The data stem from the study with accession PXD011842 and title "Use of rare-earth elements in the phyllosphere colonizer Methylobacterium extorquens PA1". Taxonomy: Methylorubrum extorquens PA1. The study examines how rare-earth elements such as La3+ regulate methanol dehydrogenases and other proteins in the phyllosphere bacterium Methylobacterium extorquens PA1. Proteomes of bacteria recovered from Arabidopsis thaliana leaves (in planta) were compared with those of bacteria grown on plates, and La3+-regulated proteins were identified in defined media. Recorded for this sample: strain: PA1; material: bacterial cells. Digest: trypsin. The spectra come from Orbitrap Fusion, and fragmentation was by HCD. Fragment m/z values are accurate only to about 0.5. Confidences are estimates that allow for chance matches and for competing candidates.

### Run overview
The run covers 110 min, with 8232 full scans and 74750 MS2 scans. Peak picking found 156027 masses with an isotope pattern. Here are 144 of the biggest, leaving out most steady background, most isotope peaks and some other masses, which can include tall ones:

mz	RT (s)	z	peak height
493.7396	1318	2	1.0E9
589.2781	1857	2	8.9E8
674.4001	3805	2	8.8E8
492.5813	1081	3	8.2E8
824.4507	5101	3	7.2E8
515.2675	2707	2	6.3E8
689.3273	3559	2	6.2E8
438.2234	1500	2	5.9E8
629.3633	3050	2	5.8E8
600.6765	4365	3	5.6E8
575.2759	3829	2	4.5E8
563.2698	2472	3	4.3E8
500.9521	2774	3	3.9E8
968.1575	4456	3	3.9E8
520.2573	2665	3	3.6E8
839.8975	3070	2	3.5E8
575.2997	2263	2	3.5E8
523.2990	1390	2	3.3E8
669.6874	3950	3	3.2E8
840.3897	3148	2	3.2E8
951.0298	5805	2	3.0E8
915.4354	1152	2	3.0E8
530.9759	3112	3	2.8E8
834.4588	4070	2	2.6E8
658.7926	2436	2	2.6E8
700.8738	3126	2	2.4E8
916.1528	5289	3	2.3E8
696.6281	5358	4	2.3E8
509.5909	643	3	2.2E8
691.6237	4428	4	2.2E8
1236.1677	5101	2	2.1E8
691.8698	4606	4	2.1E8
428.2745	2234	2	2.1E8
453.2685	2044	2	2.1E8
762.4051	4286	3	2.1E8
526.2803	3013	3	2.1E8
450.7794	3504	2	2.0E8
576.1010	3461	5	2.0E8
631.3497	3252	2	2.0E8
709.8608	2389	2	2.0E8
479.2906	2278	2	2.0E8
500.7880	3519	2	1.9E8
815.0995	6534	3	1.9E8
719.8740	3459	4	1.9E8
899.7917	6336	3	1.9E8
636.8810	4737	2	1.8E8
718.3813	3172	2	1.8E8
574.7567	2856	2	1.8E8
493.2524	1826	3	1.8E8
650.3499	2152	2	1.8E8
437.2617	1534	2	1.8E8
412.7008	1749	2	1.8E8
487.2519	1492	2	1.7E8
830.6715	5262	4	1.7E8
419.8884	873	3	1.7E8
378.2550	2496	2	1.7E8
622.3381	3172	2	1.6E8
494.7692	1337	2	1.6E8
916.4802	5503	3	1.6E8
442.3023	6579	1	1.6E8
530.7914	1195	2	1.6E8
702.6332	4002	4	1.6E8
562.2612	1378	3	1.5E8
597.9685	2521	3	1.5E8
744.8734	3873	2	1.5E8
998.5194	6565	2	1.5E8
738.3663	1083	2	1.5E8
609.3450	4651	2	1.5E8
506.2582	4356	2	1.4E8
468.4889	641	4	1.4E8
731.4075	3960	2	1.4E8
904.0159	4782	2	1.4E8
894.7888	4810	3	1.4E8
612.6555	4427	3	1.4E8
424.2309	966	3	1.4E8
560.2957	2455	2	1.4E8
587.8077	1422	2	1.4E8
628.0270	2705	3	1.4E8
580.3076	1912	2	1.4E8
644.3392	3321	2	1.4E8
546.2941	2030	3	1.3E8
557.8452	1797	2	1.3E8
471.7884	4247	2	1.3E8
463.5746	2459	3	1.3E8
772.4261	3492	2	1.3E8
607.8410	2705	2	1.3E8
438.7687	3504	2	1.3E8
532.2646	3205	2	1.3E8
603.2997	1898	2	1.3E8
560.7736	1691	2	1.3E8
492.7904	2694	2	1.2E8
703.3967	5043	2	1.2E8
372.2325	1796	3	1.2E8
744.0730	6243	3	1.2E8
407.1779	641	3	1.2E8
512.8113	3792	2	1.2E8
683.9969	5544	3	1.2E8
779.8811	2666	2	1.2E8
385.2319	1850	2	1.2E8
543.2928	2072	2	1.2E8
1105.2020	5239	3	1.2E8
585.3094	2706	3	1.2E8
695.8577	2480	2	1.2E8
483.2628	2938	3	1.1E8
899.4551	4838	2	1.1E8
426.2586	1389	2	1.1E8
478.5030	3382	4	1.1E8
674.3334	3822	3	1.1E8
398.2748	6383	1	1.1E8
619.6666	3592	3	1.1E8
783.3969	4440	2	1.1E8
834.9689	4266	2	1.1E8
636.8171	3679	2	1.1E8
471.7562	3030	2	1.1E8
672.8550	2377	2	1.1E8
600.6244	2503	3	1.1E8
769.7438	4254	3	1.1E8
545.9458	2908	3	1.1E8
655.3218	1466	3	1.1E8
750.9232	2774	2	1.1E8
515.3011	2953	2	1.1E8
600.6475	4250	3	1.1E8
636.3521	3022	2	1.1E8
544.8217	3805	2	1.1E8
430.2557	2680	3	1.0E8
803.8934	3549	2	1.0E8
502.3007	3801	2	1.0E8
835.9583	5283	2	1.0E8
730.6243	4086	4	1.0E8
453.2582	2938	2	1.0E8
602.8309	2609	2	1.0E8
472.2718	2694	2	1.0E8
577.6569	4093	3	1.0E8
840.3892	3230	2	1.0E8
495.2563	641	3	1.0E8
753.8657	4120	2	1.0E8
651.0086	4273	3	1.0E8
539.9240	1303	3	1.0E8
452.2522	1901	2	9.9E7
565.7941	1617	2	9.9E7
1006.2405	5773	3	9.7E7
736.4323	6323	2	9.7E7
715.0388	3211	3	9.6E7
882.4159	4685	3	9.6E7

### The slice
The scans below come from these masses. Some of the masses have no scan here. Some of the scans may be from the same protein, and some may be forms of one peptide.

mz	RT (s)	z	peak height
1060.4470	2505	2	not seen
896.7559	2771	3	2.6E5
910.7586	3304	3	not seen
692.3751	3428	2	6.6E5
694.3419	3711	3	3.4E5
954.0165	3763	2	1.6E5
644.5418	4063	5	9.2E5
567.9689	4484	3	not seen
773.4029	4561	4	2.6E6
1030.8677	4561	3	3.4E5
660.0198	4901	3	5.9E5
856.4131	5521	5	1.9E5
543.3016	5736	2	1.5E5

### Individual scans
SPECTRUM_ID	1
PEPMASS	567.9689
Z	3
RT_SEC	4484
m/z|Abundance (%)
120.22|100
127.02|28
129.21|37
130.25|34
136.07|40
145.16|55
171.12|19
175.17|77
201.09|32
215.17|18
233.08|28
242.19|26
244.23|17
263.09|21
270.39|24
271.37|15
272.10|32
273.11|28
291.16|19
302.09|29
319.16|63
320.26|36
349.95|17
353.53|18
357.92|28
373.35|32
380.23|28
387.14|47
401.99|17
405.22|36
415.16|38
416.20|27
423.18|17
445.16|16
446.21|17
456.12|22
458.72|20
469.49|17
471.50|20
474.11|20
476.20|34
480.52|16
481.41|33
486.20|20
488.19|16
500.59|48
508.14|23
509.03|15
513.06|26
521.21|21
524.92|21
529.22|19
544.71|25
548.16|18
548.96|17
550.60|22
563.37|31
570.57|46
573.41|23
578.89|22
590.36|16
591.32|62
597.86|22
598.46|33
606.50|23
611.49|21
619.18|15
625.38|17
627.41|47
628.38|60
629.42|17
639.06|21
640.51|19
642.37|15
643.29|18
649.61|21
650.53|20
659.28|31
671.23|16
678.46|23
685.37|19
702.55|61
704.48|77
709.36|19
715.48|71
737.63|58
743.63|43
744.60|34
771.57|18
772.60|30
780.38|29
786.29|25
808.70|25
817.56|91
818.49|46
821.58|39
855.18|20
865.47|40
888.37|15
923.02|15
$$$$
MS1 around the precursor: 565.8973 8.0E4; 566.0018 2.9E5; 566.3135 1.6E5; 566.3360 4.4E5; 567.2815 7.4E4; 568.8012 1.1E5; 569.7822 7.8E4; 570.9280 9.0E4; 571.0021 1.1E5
Ions assigned: [(145.16, "b1"), (175.17, "y1"), (387.14, "y3 or y7^2"), (500.59, "y4 or y9^2"), (628.38, "y5"), (629.42, "y5 M+1"), (685.37, "b6-NH3"), (702.55, "b6"), (715.48, "y6"), (772.60, "y7")]
Candidate: [+43.0058]-TAGKWDLDGSQLVIR
Est. probability: 90%

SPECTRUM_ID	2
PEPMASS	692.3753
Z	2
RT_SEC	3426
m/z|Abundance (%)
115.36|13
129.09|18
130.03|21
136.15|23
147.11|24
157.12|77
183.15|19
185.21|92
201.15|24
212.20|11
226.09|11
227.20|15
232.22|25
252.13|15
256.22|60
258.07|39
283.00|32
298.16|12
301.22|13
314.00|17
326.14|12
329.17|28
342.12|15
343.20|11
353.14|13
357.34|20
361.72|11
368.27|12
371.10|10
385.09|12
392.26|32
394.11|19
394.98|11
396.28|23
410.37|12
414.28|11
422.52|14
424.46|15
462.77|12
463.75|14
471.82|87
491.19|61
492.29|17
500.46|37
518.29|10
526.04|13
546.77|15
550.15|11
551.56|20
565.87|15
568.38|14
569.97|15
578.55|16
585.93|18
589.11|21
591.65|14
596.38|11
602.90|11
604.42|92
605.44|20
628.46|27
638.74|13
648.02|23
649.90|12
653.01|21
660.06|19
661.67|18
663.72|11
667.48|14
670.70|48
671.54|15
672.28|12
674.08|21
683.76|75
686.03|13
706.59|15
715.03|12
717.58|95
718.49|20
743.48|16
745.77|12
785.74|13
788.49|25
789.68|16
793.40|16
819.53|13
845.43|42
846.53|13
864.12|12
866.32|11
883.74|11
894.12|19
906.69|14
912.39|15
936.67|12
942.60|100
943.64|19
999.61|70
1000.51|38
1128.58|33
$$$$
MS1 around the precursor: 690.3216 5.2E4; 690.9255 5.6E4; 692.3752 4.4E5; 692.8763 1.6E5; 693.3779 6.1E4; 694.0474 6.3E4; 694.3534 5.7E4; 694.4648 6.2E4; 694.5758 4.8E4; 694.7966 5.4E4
Ions assigned: [(157.12, "a2 or y1-H2O"), (185.21, "b2"), (232.22, "y2"), (256.22, "b3"), (392.26, "y3"), (414.28, "a5"), (471.82, "y9^2"), (491.19, "y4"), (492.29, "y4 M+1"), (500.46, "y10^2"), (596.38, "b7"), (604.42, "y5"), (605.44, "y5 M+1"), (667.48, "b8"), (683.76, "precursor-H2O^2"), (717.58, "y6"), (718.49, "y6 M+1"), (788.49, "y7"), (789.68, "y7 M+1"), (845.43, "y8"), (846.53, "y8 M+1"), (942.60, "y9"), (943.64, "y9 M+1"), (999.61, "y10"), (1000.51, "y10 M+1"), (1128.58, "y11")]
Candidate: ALAEGPGAIIVC[+57.0215]GR
Est. probability: 99%

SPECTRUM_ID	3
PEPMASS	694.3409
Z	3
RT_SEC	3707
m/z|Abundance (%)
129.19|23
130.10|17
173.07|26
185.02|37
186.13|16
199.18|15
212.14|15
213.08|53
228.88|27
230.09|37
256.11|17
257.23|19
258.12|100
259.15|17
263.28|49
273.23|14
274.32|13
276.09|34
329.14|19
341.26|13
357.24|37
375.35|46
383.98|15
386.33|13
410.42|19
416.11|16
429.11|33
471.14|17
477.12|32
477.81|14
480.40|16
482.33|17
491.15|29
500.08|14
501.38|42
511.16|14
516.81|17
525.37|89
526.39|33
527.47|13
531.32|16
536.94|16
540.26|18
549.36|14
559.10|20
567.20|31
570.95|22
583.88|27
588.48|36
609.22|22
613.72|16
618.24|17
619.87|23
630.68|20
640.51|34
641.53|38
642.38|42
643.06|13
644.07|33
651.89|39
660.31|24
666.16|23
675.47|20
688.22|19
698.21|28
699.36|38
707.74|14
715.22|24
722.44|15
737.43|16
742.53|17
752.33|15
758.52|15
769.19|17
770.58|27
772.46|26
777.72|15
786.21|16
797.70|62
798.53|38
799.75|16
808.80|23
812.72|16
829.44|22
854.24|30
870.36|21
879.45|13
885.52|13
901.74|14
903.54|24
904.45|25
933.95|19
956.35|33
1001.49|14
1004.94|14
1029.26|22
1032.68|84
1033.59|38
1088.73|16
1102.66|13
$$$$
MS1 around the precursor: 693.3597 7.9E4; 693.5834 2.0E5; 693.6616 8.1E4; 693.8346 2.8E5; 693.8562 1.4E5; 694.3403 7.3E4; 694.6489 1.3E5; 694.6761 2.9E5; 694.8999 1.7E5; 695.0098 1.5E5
Ions assigned: [(258.12, "b2-H2O"), (263.28, "y4^2"), (276.09, "b2"), (357.24, "b3-H2O"), (375.35, "b3"), (525.37, "y4"), (526.39, "y4 M+1"), (583.88, "y11^2"), (613.72, "b13^2"), (640.51, "y5"), (641.53, "y12^2"), (698.21, "y13^2"), (737.43, "y6-H2O"), (769.19, "y15^2"), (797.70, "y16^2"), (854.24, "y17^2"), (903.54, "y18^2")]
Candidate: C[+57.0215]DVLGAAIDAAAPTDDPRPR
Est. probability: 99%

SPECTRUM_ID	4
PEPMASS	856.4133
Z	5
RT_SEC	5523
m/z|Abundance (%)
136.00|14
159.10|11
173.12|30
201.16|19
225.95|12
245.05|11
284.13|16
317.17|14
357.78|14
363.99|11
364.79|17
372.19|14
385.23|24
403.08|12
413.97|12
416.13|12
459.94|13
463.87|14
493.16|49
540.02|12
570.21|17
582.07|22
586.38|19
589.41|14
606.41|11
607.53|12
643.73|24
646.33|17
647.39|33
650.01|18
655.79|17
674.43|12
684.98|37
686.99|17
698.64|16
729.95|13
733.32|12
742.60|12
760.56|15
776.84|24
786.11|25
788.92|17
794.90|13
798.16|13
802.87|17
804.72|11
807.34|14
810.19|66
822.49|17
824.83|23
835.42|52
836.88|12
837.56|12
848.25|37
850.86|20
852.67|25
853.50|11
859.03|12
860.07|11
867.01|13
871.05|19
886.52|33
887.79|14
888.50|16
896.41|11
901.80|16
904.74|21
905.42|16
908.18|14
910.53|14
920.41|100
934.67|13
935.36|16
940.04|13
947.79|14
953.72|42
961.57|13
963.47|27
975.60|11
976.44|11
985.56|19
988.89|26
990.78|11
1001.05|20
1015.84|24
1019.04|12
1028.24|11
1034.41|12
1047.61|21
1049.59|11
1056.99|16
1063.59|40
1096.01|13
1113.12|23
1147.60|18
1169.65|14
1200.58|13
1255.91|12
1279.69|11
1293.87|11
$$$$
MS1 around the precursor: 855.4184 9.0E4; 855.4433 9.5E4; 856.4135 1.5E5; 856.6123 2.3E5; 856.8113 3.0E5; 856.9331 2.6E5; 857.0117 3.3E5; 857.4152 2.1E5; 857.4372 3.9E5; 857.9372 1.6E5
Ions assigned: -
Candidate: no confident match

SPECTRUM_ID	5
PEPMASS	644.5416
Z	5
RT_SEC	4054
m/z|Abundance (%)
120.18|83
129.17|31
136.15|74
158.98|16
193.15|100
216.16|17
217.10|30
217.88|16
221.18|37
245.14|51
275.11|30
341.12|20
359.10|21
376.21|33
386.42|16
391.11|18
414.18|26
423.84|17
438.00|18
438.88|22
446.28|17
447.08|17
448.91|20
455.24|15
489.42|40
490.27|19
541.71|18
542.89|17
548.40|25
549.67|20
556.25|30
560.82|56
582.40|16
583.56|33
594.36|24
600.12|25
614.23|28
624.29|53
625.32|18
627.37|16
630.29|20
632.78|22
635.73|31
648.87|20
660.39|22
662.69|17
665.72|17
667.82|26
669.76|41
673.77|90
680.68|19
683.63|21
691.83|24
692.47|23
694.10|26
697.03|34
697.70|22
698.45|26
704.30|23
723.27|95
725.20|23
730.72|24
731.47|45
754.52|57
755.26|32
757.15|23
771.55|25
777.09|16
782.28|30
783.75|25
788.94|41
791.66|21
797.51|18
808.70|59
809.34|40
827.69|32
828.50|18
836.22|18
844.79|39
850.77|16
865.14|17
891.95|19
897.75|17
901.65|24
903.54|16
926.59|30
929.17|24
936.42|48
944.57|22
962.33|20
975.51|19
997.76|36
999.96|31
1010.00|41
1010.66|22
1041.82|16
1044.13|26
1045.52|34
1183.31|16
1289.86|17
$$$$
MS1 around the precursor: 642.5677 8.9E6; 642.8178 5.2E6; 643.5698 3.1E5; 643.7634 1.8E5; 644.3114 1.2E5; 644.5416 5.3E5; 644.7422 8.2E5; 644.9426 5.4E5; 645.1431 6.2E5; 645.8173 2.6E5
Ions assigned: [(120.18, "imm(F)"), (129.17, "y1-H2O"), (136.15, "imm(Y)"), (193.15, "a2"), (221.18, "b2"), (275.11, "y2"), (376.21, "y3"), (489.42, "y4"), (556.25, "y11^2"), (673.77, "y6 or y18^3"), (827.69, "y8"), (828.50, "y8 M+1"), (926.59, "y9"), (936.42, "y17^2"), (997.76, "y10"), (1010.00, "y18^2"), (1045.52, "y19^2")]
Candidate: GYGGC[+57.0215]NTFTATAFPLREQHLAVGPLALTKK
Est. probability: 99%

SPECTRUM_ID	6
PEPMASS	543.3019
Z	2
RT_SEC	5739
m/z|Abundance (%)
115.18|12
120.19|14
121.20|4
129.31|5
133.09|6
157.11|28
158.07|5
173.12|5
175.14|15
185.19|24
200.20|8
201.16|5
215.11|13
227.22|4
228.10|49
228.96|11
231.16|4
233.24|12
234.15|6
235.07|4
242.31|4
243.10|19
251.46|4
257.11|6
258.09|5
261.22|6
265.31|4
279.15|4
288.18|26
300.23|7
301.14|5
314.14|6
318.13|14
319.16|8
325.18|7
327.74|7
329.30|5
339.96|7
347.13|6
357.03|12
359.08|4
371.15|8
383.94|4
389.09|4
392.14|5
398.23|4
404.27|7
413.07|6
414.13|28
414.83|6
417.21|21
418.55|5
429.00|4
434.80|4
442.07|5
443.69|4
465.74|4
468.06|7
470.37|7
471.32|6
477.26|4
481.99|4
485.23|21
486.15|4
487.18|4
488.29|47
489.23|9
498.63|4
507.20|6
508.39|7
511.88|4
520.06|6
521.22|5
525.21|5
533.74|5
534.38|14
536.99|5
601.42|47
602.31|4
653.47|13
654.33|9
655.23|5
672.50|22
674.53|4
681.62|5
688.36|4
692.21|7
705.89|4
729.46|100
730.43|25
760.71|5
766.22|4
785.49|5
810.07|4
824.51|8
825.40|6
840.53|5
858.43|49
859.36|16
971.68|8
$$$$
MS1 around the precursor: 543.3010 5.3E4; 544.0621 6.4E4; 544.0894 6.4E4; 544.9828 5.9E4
Ions assigned: [(115.18, "b1"), (157.11, "y1-H2O"), (175.14, "y1"), (200.20, "a2"), (228.10, "b2"), (288.18, "y2"), (357.03, "b3"), (414.13, "b4"), (417.21, "y3"), (485.23, "b5"), (486.15, "b5 M+1"), (488.29, "y4"), (489.23, "y4 M+1"), (534.38, "precursor-H2O^2"), (601.42, "y5"), (602.31, "y5 M+1"), (672.50, "y6"), (729.46, "y7"), (730.43, "y7 M+1"), (840.53, "y8-H2O"), (858.43, "y8"), (859.36, "y8 M+1"), (971.68, "y9")]
Candidate: [+43.0058]-ALEGALAELR
Est. probability: 85%

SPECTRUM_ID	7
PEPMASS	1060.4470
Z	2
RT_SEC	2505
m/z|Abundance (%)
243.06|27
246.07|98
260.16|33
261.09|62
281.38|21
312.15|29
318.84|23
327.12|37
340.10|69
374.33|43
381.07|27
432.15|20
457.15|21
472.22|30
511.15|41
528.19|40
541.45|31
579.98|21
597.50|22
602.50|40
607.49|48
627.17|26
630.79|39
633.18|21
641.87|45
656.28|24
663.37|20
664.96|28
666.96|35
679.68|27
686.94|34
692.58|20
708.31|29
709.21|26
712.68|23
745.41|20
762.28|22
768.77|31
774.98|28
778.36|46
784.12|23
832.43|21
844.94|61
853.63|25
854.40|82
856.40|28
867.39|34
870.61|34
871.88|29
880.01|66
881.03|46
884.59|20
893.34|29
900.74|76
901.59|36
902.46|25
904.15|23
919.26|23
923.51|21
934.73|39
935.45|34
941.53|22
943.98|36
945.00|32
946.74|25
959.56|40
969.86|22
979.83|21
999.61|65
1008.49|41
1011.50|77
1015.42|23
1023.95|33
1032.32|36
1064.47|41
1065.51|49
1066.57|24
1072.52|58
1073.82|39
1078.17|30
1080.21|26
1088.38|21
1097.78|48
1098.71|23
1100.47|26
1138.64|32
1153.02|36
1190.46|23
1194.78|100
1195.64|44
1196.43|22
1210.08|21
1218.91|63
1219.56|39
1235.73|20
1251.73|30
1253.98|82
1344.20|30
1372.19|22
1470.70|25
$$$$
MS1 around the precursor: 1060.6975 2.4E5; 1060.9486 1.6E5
Ions assigned: -
Candidate: unidentified

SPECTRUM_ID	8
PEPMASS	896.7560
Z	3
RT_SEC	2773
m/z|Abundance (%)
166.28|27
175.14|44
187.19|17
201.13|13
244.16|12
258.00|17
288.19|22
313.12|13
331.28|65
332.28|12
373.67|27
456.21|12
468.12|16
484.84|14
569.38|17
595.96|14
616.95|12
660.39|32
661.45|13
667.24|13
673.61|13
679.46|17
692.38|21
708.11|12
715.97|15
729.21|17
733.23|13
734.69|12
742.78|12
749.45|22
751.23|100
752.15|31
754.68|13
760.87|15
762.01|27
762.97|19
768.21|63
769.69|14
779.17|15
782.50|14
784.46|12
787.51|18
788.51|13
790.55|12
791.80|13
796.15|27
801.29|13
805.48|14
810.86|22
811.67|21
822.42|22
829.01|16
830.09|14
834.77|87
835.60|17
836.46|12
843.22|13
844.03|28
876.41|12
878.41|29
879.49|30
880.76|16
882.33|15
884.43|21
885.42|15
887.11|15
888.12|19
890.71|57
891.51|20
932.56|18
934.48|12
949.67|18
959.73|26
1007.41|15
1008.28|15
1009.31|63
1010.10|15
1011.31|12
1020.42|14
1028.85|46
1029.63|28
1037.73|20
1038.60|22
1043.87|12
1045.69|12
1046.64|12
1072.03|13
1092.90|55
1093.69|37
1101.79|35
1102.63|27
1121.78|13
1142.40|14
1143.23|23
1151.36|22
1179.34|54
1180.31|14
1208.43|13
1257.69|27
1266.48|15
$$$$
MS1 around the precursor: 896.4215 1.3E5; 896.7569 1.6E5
Ions assigned: [(175.14, "y1"), (187.19, "b2"), (258.00, "b3"), (331.28, "y2"), (660.39, "y12^2"), (749.45, "b15^2"), (796.15, "y14^2"), (834.77, "y24^3"), (890.71, "precursor-H2O^3"), (1037.73, "y19^2"), (1101.79, "y21^2"), (1121.78, "b23^2"), (1151.36, "y22^2"), (1179.34, "b24^2")]
Candidate: GEAEVGAPTGIDRDEESVEAAASDRR with an M+1 precursor
Est. probability: 99%

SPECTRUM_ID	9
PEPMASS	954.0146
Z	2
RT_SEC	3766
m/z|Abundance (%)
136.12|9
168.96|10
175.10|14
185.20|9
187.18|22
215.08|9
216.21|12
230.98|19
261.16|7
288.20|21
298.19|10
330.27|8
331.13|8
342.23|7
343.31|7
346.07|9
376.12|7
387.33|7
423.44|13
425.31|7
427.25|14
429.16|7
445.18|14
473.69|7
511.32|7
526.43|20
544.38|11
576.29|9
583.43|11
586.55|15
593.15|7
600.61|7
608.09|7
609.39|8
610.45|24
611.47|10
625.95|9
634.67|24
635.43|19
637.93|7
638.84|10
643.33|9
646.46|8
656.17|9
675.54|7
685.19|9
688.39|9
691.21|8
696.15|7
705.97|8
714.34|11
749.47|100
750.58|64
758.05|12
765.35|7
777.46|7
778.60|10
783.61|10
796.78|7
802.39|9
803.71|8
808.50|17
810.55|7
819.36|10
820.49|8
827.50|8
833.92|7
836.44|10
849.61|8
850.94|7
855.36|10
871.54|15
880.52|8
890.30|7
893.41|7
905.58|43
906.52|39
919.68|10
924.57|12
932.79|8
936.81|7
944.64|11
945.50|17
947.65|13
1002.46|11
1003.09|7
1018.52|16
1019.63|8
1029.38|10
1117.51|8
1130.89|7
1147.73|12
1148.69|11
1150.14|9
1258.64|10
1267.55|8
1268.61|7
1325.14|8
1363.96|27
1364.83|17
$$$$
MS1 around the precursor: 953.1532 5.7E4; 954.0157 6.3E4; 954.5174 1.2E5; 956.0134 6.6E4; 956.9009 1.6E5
Ions assigned: [(175.10, "y1"), (187.18, "a2"), (215.08, "b2"), (288.20, "y2 or a3"), (298.19, "b3-H2O"), (387.33, "y3"), (427.25, "b4-H2O"), (445.18, "b4"), (544.38, "b5"), (638.84, "y11^2"), (749.47, "y6"), (905.58, "y8"), (1002.46, "b9"), (1018.52, "y9"), (1019.63, "y9 M+1"), (1147.73, "y10"), (1258.64, "y11-H2O")]
Candidate: TITEVSEELGVPQHVLR
Est. probability: 99%

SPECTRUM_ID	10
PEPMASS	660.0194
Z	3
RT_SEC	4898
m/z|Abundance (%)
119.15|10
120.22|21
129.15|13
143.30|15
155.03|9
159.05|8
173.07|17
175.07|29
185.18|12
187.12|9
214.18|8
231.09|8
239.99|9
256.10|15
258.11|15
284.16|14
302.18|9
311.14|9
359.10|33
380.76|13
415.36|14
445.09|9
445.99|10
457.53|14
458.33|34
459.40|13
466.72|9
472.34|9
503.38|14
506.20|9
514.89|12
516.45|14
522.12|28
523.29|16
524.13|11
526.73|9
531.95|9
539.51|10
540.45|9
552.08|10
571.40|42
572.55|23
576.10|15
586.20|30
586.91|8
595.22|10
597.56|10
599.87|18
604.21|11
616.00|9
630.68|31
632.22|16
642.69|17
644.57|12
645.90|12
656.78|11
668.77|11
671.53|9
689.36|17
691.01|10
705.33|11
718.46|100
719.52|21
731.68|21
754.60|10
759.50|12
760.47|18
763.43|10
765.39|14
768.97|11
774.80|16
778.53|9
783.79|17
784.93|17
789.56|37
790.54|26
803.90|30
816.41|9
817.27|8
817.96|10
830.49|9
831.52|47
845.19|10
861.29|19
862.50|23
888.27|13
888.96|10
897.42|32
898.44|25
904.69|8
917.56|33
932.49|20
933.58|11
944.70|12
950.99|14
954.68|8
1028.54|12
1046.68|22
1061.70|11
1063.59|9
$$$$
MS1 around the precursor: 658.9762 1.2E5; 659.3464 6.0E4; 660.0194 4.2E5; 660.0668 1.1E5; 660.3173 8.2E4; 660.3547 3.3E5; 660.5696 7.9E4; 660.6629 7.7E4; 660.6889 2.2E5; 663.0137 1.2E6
Ions assigned: [(120.22, "imm(F)"), (175.07, "y1"), (359.10, "b3-H2O or y3"), (380.76, "b7^2"), (458.33, "y4"), (459.40, "y4 M+1"), (466.72, "b9^2"), (571.40, "y5"), (586.20, "b11-H2O^2"), (630.68, "b12^2"), (689.36, "b6"), (718.46, "y6"), (719.52, "y6 M+1"), (760.47, "b7"), (789.56, "y7"), (831.52, "b8"), (917.56, "y8"), (932.49, "b9"), (933.58, "b9 M+1"), (1046.68, "y9")]
Candidate: TC[+57.0215]DKALAATEQAFLVALR
Est. probability: 99%

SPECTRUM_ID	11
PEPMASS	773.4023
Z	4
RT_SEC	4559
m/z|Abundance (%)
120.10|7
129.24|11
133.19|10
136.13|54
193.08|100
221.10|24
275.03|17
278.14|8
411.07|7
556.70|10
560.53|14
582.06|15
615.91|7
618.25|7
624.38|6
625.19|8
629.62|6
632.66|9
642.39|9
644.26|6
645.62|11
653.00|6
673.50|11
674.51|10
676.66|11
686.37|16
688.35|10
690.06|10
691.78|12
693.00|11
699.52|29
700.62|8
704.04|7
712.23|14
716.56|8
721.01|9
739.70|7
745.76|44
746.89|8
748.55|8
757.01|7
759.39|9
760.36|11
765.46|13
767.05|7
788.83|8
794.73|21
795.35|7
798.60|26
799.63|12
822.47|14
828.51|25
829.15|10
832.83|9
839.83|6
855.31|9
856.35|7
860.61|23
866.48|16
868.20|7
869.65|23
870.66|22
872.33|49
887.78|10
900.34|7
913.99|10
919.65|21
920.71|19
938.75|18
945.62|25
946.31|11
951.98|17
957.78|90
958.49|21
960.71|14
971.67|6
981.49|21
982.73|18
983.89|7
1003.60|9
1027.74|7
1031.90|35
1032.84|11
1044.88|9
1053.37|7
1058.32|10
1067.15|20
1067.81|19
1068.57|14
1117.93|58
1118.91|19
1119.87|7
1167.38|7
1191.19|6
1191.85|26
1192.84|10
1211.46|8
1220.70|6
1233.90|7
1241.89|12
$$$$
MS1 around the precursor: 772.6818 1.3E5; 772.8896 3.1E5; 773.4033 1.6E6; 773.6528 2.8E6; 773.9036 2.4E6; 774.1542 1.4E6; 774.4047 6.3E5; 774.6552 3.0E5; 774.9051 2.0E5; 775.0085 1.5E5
Relative to scan 5, this peptide measures about 128.09 Da lighter. Recurring here: scan 5's b2. Moved by the same mass, divided by the ion's charge: scan 5's y8 to 699.52 (y7 here), y9 to 798.60 (y8 here), y10 to 869.65 (y9 here), y17^2 to 872.33 (y16^2 here), y18^2 to 945.62 (y17^2 here).
Ions assigned: [(120.10, "imm(F)"), (136.13, "imm(Y)"), (193.08, "a2"), (221.10, "b2"), (278.14, "b3"), (560.53, "y11^2"), (642.39, "y6"), (699.52, "y7"), (700.62, "y7 M+1"), (745.76, "y21^3"), (767.05, "y14^2"), (798.60, "y8"), (799.63, "y8 M+1"), (869.65, "y9"), (872.33, "y16^2"), (945.62, "y17^2"), (957.78, "y27^3"), (958.49, "b9"), (981.49, "y18^2"), (982.73, "y10"), (983.89, "y10 M+1"), (1031.90, "y19^2"), (1067.15, "y20^2"), (1117.93, "y21^2"), (1191.19, "y22^2"), (1241.89, "y23^2")]
Candidate: GYGGC[+57.0215]NTFTATAFPLREQHLAVGPLALTK
Est. probability: 99%

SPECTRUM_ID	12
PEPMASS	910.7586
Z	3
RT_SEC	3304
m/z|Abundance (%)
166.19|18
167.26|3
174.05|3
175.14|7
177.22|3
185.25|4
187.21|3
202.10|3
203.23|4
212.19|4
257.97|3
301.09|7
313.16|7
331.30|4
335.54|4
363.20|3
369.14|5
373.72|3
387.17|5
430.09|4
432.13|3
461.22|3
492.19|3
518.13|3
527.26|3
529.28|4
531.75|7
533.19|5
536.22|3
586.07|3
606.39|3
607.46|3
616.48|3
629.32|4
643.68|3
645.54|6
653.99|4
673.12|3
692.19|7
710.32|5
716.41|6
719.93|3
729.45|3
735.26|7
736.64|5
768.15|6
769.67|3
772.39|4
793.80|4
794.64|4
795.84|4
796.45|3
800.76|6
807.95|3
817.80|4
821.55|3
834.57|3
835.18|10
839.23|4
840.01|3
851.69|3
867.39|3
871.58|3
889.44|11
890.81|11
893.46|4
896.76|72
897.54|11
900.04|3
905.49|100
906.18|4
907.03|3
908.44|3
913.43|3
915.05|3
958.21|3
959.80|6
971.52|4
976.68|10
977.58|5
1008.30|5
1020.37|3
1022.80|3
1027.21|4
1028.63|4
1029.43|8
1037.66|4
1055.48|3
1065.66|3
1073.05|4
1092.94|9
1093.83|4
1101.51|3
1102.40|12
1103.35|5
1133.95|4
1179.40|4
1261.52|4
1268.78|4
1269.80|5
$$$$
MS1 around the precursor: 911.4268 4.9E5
Ions assigned: [(166.19, "y2^2"), (175.14, "y1"), (202.10, "a2"), (301.09, "b3"), (331.30, "y2"), (430.09, "b4"), (529.28, "b5"), (533.19, "y4"), (835.18, "b16^2"), (1092.94, "y21-H2O^2 or y21-NH3^2")]
Candidate: [+43.0058]-GEAEVGAPTGIDRDEESVEAAASDRR
Est. probability: 35%

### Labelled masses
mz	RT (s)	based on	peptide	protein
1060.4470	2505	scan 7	unknown	-
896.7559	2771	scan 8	GEAEVGAPTGIDRDEESVEAAASDRR with an M+1 precursor	MerR family transcriptional regulator (A0A2N9ASY7)
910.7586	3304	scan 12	[+43.0058]-GEAEVGAPTGIDRDEESVEAAASDRR (only a guess)	MerR family transcriptional regulator (A0A2N9ASY7), if the peptide is right
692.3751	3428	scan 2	ALAEGPGAIIVC[+57.0215]GR	trmD
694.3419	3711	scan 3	C[+57.0215]DVLGAAIDAAAPTDDPRPR	trmD
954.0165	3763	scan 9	TITEVSEELGVPQHVLR	MerR family transcriptional regulator (A0A2N9ASY7)
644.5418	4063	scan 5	GYGGC[+57.0215]NTFTATAFPLREQHLAVGPLALTKK	META domain-containing protein (A0AAX3WK04)
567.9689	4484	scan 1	[+43.0058]-TAGKWDLDGSQLVIR	META domain-containing protein (A0AAX3WK04)
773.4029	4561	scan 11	GYGGC[+57.0215]NTFTATAFPLREQHLAVGPLALTK	META domain-containing protein (A0AAX3WK04)
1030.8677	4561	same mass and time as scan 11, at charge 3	GYGGC[+57.0215]NTFTATAFPLREQHLAVGPLALTK	META domain-containing protein (A0AAX3WK04)
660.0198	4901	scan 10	TC[+57.0215]DKALAATEQAFLVALR	META domain-containing protein (A0AAX3WK04)
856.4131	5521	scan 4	unknown	-
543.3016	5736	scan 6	[+43.0058]-ALEGALAELR	MerR family transcriptional regulator (A0A2N9ASY7)

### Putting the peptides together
- Scans 1, 5, 10 and 11: 4 peptides of META domain-containing protein (KEC54_04890, A0AAX3WK04, Methylorubrum extorquens). These scans cover residues 93-155 of its 167 residues.
- Scans 2 and 3: 2 peptides of tRNA (guanine-N(1)-)-methyltransferase (trmD, A0A2N9AY49, Methylorubrum extorquens). These scans cover residues 76-95 and 112-125 of its 240 residues.
- Scans 6, 8 and 9: 3 peptides of MerR family transcriptional regulator (KEC54_11740, A0A2N9ASY7, Methylorubrum extorquens). These scans cover residues 33-49 and 113-148 of its 165 residues. Scan 12 may belong here too.